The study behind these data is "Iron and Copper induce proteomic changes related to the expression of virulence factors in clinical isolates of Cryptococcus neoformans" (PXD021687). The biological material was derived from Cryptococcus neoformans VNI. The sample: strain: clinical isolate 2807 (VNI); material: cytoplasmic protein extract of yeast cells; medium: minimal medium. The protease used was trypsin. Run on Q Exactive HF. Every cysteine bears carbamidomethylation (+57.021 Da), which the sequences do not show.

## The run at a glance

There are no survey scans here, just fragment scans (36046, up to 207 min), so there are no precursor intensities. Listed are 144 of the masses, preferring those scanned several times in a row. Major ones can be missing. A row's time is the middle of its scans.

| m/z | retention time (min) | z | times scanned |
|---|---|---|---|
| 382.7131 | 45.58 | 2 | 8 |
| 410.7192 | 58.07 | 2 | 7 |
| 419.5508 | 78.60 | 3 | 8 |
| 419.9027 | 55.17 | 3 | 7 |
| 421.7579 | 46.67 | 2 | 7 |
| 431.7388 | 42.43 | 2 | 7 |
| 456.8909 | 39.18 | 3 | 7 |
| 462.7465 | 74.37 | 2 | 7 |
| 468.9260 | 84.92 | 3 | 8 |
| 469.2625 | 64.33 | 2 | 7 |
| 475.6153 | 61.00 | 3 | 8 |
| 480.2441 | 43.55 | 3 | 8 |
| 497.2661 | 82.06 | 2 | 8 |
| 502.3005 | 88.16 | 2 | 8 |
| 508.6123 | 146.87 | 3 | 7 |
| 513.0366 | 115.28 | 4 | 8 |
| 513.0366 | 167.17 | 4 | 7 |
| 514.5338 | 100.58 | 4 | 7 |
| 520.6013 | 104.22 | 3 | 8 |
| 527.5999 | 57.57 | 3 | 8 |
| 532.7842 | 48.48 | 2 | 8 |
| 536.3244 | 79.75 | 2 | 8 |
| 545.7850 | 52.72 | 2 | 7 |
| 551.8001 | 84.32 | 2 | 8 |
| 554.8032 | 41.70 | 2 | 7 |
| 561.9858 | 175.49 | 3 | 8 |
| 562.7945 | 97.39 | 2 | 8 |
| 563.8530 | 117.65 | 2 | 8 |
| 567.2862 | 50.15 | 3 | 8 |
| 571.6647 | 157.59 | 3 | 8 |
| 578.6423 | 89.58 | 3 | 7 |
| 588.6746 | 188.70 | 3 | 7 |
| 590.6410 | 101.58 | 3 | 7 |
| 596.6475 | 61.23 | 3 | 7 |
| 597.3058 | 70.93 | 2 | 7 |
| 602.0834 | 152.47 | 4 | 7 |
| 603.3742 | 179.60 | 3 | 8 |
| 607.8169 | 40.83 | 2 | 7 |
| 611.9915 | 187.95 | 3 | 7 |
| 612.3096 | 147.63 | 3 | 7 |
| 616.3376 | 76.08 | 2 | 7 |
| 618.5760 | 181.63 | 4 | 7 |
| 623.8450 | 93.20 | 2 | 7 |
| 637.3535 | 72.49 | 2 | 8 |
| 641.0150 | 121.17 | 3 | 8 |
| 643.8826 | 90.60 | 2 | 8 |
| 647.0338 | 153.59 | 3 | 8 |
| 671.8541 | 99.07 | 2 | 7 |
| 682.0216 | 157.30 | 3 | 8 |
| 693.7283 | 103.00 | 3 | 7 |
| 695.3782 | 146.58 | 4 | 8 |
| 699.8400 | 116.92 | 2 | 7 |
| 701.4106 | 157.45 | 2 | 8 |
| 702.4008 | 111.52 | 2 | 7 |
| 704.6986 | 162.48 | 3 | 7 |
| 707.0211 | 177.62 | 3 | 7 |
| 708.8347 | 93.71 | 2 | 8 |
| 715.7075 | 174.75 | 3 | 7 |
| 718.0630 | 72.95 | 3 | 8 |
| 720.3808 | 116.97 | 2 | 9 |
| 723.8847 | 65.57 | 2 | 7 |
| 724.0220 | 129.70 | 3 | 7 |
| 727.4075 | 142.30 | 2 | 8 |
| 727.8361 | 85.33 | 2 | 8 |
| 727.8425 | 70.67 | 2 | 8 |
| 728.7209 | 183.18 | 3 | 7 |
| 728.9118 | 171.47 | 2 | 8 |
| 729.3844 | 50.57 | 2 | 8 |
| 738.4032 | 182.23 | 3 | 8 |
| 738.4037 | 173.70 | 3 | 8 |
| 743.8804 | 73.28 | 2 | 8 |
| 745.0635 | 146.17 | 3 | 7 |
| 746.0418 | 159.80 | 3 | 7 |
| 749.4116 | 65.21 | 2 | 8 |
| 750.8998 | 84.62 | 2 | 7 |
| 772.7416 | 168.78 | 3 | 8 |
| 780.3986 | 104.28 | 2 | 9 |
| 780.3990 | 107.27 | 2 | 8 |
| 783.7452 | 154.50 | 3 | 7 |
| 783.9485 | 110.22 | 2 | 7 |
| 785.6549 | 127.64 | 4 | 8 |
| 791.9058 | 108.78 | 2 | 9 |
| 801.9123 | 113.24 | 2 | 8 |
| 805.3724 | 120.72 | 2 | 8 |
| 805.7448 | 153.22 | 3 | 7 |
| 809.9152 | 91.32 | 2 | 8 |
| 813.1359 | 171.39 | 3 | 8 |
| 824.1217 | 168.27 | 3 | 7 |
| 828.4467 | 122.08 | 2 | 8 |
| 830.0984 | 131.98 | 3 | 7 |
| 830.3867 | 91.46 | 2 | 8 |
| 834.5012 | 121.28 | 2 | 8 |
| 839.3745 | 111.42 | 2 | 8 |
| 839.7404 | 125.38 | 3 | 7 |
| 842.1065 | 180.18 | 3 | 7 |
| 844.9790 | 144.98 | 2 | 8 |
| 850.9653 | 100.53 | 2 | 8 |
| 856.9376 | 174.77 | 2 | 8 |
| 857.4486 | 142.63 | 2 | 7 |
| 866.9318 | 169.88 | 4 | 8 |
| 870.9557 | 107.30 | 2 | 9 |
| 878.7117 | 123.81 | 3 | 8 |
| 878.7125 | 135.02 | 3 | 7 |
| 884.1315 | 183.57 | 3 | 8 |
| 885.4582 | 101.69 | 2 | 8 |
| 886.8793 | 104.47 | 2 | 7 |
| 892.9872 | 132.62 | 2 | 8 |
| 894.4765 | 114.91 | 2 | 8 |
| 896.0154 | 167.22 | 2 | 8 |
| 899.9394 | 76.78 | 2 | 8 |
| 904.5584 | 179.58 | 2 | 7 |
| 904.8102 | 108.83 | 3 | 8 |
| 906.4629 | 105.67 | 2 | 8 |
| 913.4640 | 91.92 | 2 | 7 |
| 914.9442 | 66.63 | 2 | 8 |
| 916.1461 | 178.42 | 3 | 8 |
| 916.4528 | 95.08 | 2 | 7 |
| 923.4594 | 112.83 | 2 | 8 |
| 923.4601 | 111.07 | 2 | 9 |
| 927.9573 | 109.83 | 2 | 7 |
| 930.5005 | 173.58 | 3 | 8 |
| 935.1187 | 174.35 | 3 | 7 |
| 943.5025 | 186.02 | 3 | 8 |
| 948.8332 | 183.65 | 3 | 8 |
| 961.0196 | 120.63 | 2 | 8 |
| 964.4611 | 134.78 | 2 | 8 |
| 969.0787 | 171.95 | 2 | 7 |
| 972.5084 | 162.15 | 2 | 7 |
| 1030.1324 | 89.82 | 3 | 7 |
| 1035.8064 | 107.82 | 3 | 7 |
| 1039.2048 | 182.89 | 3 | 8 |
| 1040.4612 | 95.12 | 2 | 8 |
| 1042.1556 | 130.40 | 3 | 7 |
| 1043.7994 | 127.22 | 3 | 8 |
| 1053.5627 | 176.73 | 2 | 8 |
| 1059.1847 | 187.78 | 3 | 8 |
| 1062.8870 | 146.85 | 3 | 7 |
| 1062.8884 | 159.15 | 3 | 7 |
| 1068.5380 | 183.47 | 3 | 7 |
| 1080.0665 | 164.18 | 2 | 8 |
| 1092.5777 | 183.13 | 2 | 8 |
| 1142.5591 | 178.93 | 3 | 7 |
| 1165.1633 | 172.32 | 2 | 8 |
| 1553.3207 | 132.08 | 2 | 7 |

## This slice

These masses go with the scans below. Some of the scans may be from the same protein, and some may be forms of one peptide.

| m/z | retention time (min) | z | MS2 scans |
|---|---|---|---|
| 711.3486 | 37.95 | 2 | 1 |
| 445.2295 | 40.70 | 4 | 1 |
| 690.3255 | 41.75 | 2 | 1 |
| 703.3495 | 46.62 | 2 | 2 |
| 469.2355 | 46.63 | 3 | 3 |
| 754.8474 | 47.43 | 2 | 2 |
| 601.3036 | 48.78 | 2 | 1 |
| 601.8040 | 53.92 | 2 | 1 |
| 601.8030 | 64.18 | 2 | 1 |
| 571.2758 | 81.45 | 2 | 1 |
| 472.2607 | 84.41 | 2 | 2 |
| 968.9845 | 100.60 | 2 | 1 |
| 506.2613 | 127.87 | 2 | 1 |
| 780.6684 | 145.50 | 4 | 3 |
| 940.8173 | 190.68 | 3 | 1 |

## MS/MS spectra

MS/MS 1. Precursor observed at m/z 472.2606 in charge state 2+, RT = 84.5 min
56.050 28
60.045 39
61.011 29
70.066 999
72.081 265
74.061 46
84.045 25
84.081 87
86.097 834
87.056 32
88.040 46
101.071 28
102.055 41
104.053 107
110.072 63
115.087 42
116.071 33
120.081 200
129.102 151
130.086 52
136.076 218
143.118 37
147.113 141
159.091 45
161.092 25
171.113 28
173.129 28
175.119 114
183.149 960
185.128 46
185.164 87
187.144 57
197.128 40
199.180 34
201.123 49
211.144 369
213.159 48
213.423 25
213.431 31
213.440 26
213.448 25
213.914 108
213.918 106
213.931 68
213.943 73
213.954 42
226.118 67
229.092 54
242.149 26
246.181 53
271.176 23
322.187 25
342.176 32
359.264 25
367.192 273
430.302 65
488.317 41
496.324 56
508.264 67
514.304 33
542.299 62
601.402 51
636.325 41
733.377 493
Peak assignments: nothing assigned
Suggested sequence: no reliable match

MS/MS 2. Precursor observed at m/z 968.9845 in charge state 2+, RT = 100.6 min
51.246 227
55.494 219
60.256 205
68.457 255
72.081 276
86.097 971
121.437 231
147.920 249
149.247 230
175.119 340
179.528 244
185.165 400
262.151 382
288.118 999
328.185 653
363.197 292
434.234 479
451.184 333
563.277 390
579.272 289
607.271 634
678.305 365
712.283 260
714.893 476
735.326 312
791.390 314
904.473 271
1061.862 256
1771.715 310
Peak assignments: 175.12 [y1+ +R]; 262.15 [y2+ +S]; 363.20 [y3+ +T]; 434.23 [y4+ +A]; 563.28 [y5+ +E]; 678.31 [y6+ +D]; 791.39 [y7+ +L]; 904.47 [y8+ +I]; 288.12 [b3+ +TGE]; 451.18 [b4+ +Y]; 607.27 [b6+ +GV]; 735.33 [b7+ +Q]; 579.27 [a6+]; 72.08 [immonium V]; 86.10 [immonium L/I]
Suggested sequence: TGEYGVQNLAILDEATSR 0.99

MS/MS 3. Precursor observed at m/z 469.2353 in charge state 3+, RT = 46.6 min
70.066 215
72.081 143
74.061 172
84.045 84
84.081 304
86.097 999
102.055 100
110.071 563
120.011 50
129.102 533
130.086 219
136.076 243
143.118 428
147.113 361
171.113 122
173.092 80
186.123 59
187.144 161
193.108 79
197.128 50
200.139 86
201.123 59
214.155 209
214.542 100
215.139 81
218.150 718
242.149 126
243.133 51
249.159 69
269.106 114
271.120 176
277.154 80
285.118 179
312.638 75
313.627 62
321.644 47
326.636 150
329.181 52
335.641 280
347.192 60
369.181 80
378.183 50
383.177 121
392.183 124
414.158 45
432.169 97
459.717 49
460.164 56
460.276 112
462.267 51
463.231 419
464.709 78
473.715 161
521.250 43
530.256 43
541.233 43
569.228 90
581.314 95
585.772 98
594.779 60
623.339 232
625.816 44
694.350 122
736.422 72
Peak assignments: 147.11 [y1+ +K]; 74.06 [y1++]; 218.15 [y2+ +A]; 347.19 [y3+ +E]; 460.28 [y4+ +L]; 623.34 [y5+ +Y]; 736.42 [y6+ +L]; 269.11 [b2+ +HM]; 432.17 [b3+ +Y]; 569.23 [b4+ +H]; 285.12 [b4++]; 335.64 [b5++ +T]; 392.18 [b6++ +L]; 473.72 [b7++ +Y]; 530.26 [b8++ +L]; 594.78 [b9++ +E]; 129.10 [y1-H2O+]; 130.09 [y1-NH3+]; 200.14 [y2-H2O+]; 201.12 [y2-NH3+]; 329.18 [y3-H2O+]; 625.82 [y10-H2O++]; 414.16 [b3-H2O+]; 326.64 [b5-H2O++]; 383.18 [b6-H2O++]; 464.71 [b7-H2O++]; 521.25 [b8-H2O++]; 585.77 [b9-H2O++]; 541.23 [a4+]; 463.23 [parent-H2O+++]; 187.14 [int TL-CO]; 197.13 [int TL-H2O]; 215.14 [int TL]; 243.13 [int LE]; 249.16 [int LY-CO]; 277.15 [int LY]; 84.05 [immonium E-H2O]; 84.08 [immonium K-NH3]; 86.10 [immonium L/I]; 102.06 [immonium E]; 110.07 [immonium H]; 136.08 [immonium Y]
Suggested sequence: HMYHTLYLEAK 0.99

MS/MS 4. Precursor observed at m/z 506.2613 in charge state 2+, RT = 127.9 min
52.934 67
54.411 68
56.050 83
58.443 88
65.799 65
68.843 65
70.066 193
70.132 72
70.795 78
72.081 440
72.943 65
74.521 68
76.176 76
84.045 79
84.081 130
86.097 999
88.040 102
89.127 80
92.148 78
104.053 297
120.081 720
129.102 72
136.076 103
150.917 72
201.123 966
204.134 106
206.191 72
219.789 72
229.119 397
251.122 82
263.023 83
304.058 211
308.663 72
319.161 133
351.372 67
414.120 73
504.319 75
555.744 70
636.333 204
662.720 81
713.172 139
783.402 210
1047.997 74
Peak assignments: 204.13 [y2+ +GK]; 319.16 [y3+ +D]; 636.33 [y6+ +GFL]; 783.40 [y7+ +F]; 229.12 [b2+ +DL]; 129.10 [y1-H2O+]; 88.04 [a1+]; 201.12 [a2+]; 84.08 [immonium K-NH3]; 86.10 [immonium L/I]; 120.08 [immonium F]
Suggested sequence: DLFGFLDGK 0.99

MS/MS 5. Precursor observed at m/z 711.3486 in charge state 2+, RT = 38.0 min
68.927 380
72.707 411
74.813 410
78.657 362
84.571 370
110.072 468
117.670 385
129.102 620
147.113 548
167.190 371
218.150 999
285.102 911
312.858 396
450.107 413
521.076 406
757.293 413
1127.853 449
Compared with scan 3, the neutral mass is about 16.00 Da heavier. Recurring here: scan 3's y1+ and y2+. Shifted by that mass: that scan's b2+ to 285.10.
Peak assignments: 147.11 [y1+ +K]; 218.15 [y2+ +A]; 285.10 [b2+ +HM[Oxidation]]; 129.10 [y1-H2O+]; 110.07 [immonium H]
Suggested sequence: HM[Oxidation]YHTLYLEAK 0.90

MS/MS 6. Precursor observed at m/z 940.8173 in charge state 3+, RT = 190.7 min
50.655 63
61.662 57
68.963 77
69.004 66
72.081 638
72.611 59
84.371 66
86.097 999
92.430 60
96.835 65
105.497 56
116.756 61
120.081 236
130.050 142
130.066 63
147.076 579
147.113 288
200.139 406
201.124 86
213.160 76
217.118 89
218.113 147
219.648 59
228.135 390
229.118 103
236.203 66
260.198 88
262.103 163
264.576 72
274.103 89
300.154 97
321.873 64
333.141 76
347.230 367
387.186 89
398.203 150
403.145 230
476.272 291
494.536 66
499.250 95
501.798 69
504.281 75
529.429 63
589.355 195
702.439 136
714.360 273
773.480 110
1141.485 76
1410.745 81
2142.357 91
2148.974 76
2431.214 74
Peak assignments: 147.11 [y1+ +K]; 260.20 [y2+ +I]; 347.23 [y3+ +S]; 476.27 [y4+ +E]; 589.36 [y5+ +I]; 702.44 [y6+ +I]; 773.48 [y7+ +A]; 228.14 [b2+ +NI]; 398.20 [b4-H2O+]; 499.25 [b5-H2O+]; 200.14 [a2+]; 201.12 [int IS]; 213.16 [int LV]; 229.12 [int VE]; 274.10 [int SAD]; 300.15 [int AVE]; 387.19 [int AVES]; 403.15 [int ESAD]; 72.08 [immonium V]; 86.10 [immonium L/I]
Suggested sequence: NISTTTDSSQAVESADLVVEAIIESIK 0.90

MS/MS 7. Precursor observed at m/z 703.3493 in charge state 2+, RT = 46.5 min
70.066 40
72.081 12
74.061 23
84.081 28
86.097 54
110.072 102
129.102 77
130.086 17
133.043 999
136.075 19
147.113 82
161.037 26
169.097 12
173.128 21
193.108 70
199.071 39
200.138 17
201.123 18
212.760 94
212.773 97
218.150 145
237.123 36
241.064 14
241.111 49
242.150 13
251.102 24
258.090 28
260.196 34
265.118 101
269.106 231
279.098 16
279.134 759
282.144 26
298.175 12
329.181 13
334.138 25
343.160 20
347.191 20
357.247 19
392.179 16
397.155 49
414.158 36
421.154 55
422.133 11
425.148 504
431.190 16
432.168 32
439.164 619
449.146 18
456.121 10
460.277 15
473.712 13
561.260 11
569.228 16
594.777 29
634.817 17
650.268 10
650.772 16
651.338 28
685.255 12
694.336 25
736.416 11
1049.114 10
Same neutral mass as scan 3, in a different charge state and at about the same time. Shared peaks include scan 3's b6++, b7++, b9++, y1+, y2+, y3+, y4+ and y6+.
Peak assignments: 147.11 [y1+ +K]; 218.15 [y2+ +A]; 347.19 [y3+ +E]; 460.28 [y4+ +L]; 736.42 [y6+ +LY]; 634.82 [y10++]; 269.11 [b2+ +HM]; 432.17 [b3+ +Y]; 569.23 [b4+ +H]; 392.18 [b6++ +TL]; 473.71 [b7++ +Y]; 594.78 [b9++ +LE]; 129.10 [y1-H2O+]; 130.09 [y1-NH3+]; 200.14 [y2-H2O+]; 201.12 [y2-NH3+]; 329.18 [y3-H2O+]; 414.16 [b3-H2O+]; 241.11 [a2+]; 694.34 [parent-H2O++]; 74.06 [immonium T]; 84.08 [immonium K-NH3]; 86.10 [immonium L/I]; 110.07 [immonium H]; 136.08 [immonium Y]
Suggested sequence: HMYHTLYLEAK 0.99

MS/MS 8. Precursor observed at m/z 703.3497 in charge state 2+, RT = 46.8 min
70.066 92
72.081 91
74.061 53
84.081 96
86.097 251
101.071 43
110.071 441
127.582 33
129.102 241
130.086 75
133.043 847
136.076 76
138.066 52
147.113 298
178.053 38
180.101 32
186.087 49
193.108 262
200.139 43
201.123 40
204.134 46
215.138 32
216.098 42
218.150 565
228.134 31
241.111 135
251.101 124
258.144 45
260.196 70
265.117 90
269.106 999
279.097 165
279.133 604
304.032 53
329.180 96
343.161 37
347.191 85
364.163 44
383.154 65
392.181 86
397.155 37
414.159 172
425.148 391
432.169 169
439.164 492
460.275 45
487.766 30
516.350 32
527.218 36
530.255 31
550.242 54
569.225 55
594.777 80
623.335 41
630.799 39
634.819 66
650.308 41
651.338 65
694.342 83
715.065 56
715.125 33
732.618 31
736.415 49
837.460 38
The same neutral mass as scan 3, at another charge and at about the same time. The peaks in common include scan 3's b8++, b9++, y1+, y2+, y3+, y4+, y5+ and y6+.
Peak assignments: 147.11 [y1+ +K]; 218.15 [y2+ +A]; 347.19 [y3+ +E]; 460.28 [y4+ +L]; 623.34 [y5+ +Y]; 736.42 [y6+ +L]; 837.46 [y7+ +T]; 487.77 [y8++ +H]; 634.82 [y10++ +MY]; 269.11 [b2+ +HM]; 432.17 [b3+ +Y]; 569.23 [b4+ +H]; 392.18 [b6++ +TL]; 530.26 [b8++ +YL]; 594.78 [b9++ +E]; 129.10 [y1-H2O+]; 130.09 [y1-NH3+]; 200.14 [y2-H2O+]; 201.12 [y2-NH3+]; 329.18 [y3-H2O+]; 414.16 [b3-H2O+]; 241.11 [a2+]; 694.34 [parent-H2O++]; 215.14 [int TL]; 74.06 [immonium T]; 84.08 [immonium K-NH3]; 86.10 [immonium L/I]; 110.07 [immonium H]; 136.08 [immonium Y]
Suggested sequence: HMYHTLYLEAK 0.99

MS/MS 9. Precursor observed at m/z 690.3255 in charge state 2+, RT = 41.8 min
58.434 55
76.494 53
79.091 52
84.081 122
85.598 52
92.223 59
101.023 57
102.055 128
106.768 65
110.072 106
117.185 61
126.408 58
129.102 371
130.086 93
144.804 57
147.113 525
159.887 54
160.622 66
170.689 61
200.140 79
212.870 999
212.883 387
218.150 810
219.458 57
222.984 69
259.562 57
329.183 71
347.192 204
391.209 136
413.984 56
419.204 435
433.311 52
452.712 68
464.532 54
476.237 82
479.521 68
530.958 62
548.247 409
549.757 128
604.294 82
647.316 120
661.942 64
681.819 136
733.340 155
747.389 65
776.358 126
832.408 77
Peak assignments: 147.11 [y1+ +K]; 218.15 [y2+ +A]; 347.19 [y3+ +E]; 476.24 [y4+ +E]; 604.29 [y5+ +Q]; 733.34 [y6+ +E]; 832.41 [y7+ +V]; 549.76 [y9++ +HE]; 419.20 [b4+]; 548.25 [b5+ +E]; 647.32 [b6+ +V]; 776.36 [b7+ +E]; 452.71 [b8++ +Q]; 129.10 [y1-H2O+]; 130.09 [y1-NH3+]; 200.14 [y2-H2O+]; 329.18 [y3-H2O+]; 391.21 [a4+]; 681.82 [parent-NH3++]; 84.08 [immonium K-NH3]; 102.06 [immonium E]; 110.07 [immonium H]
Suggested sequence: [Gln->pyro-Glu]-QGIHEVEQEEAK 0.99

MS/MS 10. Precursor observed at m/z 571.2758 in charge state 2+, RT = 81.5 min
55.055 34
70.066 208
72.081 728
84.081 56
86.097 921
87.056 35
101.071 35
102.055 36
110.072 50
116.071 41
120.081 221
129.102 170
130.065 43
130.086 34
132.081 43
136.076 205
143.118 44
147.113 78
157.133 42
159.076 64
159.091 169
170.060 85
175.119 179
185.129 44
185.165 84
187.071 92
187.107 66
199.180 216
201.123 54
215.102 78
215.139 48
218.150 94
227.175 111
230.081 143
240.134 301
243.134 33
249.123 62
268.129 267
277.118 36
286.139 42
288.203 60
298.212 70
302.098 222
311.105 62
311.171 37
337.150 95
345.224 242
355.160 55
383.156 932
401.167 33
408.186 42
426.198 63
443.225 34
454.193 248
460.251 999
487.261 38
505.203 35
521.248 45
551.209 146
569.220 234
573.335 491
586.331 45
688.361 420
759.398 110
Peak assignments: 147.11 [y1+ +K]; 268.13 [b2+ +[Acetyl]-QP]; 454.19 [b4+ +EG]; 569.22 [b5+ +D]; 129.10 [y1-H2O+]; 130.09 [y1-NH3+]; 551.21 [b5-H2O+]; 240.13 [a2+]; 426.20 [a4+]; 302.10 [int EGD]; 70.07 [immonium P]; 84.08 [immonium K-NH3]; 86.10 [immonium L/I]; 101.07 [immonium Q]; 102.06 [immonium E]
Suggested sequence: [Acetyl]-QPEGDSPEIK 0.85

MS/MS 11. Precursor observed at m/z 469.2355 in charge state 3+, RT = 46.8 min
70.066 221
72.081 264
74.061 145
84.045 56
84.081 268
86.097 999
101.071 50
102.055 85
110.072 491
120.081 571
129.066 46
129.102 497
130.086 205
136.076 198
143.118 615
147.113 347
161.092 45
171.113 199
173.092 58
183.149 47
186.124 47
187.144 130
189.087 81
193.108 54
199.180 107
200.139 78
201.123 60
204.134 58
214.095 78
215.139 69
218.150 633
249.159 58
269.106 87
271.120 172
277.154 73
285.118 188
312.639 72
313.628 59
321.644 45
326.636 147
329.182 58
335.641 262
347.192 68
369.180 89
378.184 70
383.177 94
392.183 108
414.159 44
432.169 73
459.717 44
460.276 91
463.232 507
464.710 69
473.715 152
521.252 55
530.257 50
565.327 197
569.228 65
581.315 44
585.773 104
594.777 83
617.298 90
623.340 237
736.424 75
The same neutral mass as scan 8, in a different charge state and at about the same time. Recurring here: that scan's b8++, b9++, y1+, y2+, y3+, y4+, y5+ and y6+.
Peak assignments: 147.11 [y1+ +K]; 74.06 [y1++]; 218.15 [y2+ +A]; 347.19 [y3+ +E]; 460.28 [y4+ +L]; 623.34 [y5+ +Y]; 736.42 [y6+ +L]; 269.11 [b2+ +HM]; 432.17 [b3+ +Y]; 569.23 [b4+ +H]; 285.12 [b4++]; 335.64 [b5++ +T]; 392.18 [b6++ +L]; 473.72 [b7++ +Y]; 530.26 [b8++ +L]; 594.78 [b9++ +E]; 129.10 [y1-H2O+]; 130.09 [y1-NH3+]; 200.14 [y2-H2O+]; 201.12 [y2-NH3+]; 329.18 [y3-H2O+]; 414.16 [b3-H2O+]; 326.64 [b5-H2O++]; 383.18 [b6-H2O++]; 464.71 [b7-H2O++]; 521.25 [b8-H2O++]; 585.77 [b9-H2O++]; 463.23 [parent-H2O+++]; 187.14 [int TL-CO]; 215.14 [int TL]; 249.16 [int LY-CO]; 277.15 [int LY]; 84.05 [immonium E-H2O]; 84.08 [immonium K-NH3]; 86.10 [immonium L/I]; 102.06 [immonium E]; 110.07 [immonium H]; 136.08 [immonium Y]
Suggested sequence: HMYHTLYLEAK 0.99

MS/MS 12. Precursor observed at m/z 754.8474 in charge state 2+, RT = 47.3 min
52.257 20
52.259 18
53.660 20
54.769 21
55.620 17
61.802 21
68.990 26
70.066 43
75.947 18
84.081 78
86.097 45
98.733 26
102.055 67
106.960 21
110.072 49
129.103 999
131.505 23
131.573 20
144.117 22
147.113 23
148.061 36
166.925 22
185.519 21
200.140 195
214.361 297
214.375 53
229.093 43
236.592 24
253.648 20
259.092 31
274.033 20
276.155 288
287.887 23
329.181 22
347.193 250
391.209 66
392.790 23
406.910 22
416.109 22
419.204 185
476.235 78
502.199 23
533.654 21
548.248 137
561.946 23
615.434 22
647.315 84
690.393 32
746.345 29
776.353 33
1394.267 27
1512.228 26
Relative to scan 9, the neutral mass is about 129.04 Da heavier. Recurring here: scan 9's b4+, b5+, b6+ and b7+. Shifted by that mass: scan 9's y1+ to 276.16 (y2+ here), y2+ to 347.19 (y3+ here), y3+ to 476.24 (y4+ here).
Peak assignments: 148.06 [y1+ +E]; 276.16 [y2+ +K]; 347.19 [y3+ +A]; 476.24 [y4+ +E]; 419.20 [b4+]; 548.25 [b5+ +E]; 647.32 [b6+ +V]; 776.35 [b7+ +E]; 329.18 [y3-H2O+]; 391.21 [a4+]; 84.08 [immonium K-NH3]; 86.10 [immonium L/I]; 102.06 [immonium E]; 110.07 [immonium H]
Suggested sequence: [Gln->pyro-Glu]-QGIHEVEQEEAKE 0.99

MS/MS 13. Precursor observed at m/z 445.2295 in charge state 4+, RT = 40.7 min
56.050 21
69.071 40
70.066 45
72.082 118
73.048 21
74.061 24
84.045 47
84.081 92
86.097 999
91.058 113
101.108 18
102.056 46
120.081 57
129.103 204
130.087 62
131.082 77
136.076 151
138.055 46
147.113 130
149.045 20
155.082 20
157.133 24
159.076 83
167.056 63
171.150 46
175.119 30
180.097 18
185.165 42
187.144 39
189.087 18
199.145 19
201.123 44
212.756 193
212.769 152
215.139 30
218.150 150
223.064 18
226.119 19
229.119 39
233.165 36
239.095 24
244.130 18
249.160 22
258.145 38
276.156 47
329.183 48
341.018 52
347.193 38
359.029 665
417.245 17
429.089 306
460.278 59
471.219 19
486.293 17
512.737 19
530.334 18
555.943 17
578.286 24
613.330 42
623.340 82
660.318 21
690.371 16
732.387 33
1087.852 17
Against scan 8, this peptide measures about 372.20 Da heavier. The peaks in common include scan 8's y1+, y2+, y3+, y4+ and y5+. Moved by the same mass, divided by the ion's charge: that scan's b6++ to 578.29 (b9++ here).
Peak assignments: 147.11 [y1+ +K]; 74.06 [y1++]; 218.15 [y2+ +A]; 347.19 [y3+ +E]; 460.28 [y4+ +L]; 623.34 [y5+ +Y]; 229.12 [b2+ +ID]; 471.22 [b7++]; 578.29 [b9++ +TL]; 129.10 [y1-H2O+]; 130.09 [y1-NH3+]; 329.18 [y3-H2O+]; 512.74 [b8-H2O++]; 201.12 [a2+]; 84.05 [immonium E-H2O]; 84.08 [immonium K-NH3]; 86.10 [immonium L/I]; 101.11 [immonium K]; 102.06 [immonium E]; 136.08 [immonium Y]
Suggested sequence: IDKHM[Oxidation]YHTLYLEAK 0.99

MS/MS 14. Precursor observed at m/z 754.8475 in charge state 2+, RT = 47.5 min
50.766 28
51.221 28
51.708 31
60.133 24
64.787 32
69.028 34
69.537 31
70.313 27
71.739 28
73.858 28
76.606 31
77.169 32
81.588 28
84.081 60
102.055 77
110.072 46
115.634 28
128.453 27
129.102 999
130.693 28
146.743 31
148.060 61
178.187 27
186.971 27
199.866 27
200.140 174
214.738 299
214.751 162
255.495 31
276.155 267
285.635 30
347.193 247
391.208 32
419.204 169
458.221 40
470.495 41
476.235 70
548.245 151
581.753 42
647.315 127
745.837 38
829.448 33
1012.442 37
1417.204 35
The same precursor as scan 12 and at about the same time. Shared peaks include scan 12's b4+, b5+, b6+, y1+, y2+, y3+ and y4+.
Peak assignments: 148.06 [y1+ +E]; 276.16 [y2+ +K]; 347.19 [y3+ +A]; 476.24 [y4+ +E]; 419.20 [b4+]; 548.25 [b5+ +E]; 647.32 [b6+ +V]; 581.75 [b10++]; 458.22 [y4-H2O+]; 391.21 [a4+]; 745.84 [parent-H2O++]; 84.08 [immonium K-NH3]; 102.06 [immonium E]; 110.07 [immonium H]
Suggested sequence: [Gln->pyro-Glu]-QGIHEVEQEEAKE 0.99

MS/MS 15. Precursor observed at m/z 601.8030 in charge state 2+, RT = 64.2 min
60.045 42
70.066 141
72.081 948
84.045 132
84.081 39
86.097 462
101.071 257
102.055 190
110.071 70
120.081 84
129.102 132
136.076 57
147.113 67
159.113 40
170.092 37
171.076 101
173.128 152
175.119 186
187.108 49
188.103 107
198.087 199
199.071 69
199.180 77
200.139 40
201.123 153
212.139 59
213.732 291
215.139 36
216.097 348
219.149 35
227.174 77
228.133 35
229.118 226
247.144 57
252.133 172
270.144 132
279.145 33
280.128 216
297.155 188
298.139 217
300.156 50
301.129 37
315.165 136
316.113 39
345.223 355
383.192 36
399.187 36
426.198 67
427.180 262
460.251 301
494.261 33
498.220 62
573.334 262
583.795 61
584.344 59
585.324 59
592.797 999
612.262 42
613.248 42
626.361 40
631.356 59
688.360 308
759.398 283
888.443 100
Peak assignments: 175.12 [y1+ +R]; 759.40 [y7+]; 888.44 [y8+ +E]; 187.11 [b2+ +SV]; 315.17 [b3+ +Q]; 297.16 [b3-H2O+]; 298.14 [b3-NH3+]; 426.20 [b4-H2O+]; 427.18 [b4-NH3+]; 60.05 [a1+]; 159.11 [a2+]; 592.80 [parent-H2O++]; 200.14 [int VQ-CO]; 228.13 [int VQ]; 72.08 [immonium V]; 84.05 [immonium E-H2O]; 86.10 [immonium L/I]; 101.07 [immonium Q]; 102.06 [immonium E]
Suggested sequence: SVQEEAAALER 0.30

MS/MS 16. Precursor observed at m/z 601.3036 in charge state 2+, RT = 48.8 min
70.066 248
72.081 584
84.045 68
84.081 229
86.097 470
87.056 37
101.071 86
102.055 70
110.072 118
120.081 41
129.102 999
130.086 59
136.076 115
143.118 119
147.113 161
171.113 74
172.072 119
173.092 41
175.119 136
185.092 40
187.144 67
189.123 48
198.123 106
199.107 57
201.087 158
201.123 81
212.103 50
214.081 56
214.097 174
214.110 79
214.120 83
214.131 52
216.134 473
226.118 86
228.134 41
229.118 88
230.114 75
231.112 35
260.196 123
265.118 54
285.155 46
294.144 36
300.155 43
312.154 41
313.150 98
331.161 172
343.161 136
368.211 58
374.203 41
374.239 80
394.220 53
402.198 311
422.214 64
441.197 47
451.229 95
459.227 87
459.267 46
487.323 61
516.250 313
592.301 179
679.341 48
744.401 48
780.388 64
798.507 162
Peak assignments: 175.12 [y1+ +R]; 451.23 [y3+ +FE]; 679.34 [y5+ +LD]; 780.39 [y6+ +T]; 459.23 [y7++ +H]; 172.07 [b2+ +GN]; 285.16 [b3+ +L]; 422.21 [b4+ +H]; 394.22 [a4+]; 592.30 [parent-H2O++]; 84.05 [immonium E-H2O]; 86.10 [immonium L/I]; 87.06 [immonium N]; 102.06 [immonium E]; 110.07 [immonium H]; 120.08 [immonium F]
Suggested sequence: GNLHTLDFER 0.99
Probably mixed in: SKDAPTIINLK (2+, m/z 600.35): 147.11 [y1+]; 216.13 [b2+]; 260.20 [y2+]; 331.16 [b3+]; 374.24 [y3+]; 402.20 [b4+]; 487.32 [y4+]; 798.51 [y7+]

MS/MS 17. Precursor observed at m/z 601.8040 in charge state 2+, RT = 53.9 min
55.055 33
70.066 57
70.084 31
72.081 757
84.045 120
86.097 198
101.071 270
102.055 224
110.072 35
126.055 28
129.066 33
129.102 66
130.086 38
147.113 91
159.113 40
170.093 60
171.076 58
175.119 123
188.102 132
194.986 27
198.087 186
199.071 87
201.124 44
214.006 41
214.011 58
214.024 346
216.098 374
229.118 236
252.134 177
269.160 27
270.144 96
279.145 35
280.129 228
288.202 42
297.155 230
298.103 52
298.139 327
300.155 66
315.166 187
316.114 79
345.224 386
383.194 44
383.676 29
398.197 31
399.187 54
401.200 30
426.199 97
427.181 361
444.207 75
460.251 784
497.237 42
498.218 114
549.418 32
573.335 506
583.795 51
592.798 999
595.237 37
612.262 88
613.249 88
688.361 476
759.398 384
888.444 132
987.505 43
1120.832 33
Peak assignments: nothing assigned
Suggested sequence: unknown

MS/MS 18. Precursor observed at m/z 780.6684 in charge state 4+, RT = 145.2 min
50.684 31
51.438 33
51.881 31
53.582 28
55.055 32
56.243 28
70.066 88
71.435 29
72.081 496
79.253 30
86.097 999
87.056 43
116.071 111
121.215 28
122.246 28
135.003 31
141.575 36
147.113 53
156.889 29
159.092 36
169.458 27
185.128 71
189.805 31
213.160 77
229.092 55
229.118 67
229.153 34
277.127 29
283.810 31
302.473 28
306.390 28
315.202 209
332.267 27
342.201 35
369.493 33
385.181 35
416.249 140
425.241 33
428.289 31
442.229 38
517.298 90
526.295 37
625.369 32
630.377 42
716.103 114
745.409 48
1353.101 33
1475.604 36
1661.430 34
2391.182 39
Peak assignments: nothing assigned
Suggested sequence: none found

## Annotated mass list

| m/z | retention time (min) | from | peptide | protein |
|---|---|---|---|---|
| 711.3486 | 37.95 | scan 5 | HM[Oxidation]YHTLYLEAK | Ribosomal protein L19 (J9VSC8) |
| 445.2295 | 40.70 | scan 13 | IDKHM[Oxidation]YHTLYLEAK | Ribosomal protein L19 (J9VSC8) |
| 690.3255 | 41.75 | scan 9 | [Gln->pyro-Glu]-QGIHEVEQEEAK | Ribosomal protein L19 (J9VSC8) |
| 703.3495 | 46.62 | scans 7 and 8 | HMYHTLYLEAK | Ribosomal protein L19 (J9VSC8) |
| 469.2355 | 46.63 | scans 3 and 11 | HMYHTLYLEAK | Ribosomal protein L19 (J9VSC8) |
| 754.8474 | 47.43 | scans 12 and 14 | [Gln->pyro-Glu]-QGIHEVEQEEAKE | Ribosomal protein L19 (J9VSC8) |
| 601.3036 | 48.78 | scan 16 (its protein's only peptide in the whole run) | GNLHTLDFER | U2 small nuclear ribonucleoprotein A' (J9VWZ6) (rests on one peptide) |
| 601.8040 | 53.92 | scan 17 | unassigned | - |
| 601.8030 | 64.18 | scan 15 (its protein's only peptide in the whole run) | SVQEEAAALER (only a guess) | Zinc-finger domain-containing protein (J9VKP1), if the peptide is right (rests on one peptide) |
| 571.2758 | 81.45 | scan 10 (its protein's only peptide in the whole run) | [Acetyl]-QPEGDSPEIK | Zn(2)-C6 fungal-type domain-containing protein (J9VYI0) (rests on one peptide) |
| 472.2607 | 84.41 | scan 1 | unassigned | - |
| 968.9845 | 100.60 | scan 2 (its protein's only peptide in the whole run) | TGEYGVQNLAILDEATSR | RRM domain-containing protein (J9VER4) (rests on one peptide) |
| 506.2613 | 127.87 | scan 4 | DLFGFLDGK | 3-hydroxyacyl-CoA dehydrogenase (J9VWQ5) |
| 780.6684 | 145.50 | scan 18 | unassigned | - |
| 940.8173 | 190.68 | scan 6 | NISTTTDSSQAVESADLVVEAIIESIK | 3-hydroxyacyl-CoA dehydrogenase (J9VWQ5) |

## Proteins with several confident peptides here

- Scans 3, 5, 7, 8, 9, 11, 12, 13 and 14: 4 peptides of Ribosomal protein L19 (CNAG_04448, J9VSC8). These scans cover residues 115-128 and 182-194 of its 194 residues.
- Scans 4 and 6: 2 peptides of 3-hydroxyacyl-CoA dehydrogenase (CNAG_04308, J9VWQ5). These scans cover residues 105-131 and 135-143 of its 329 residues.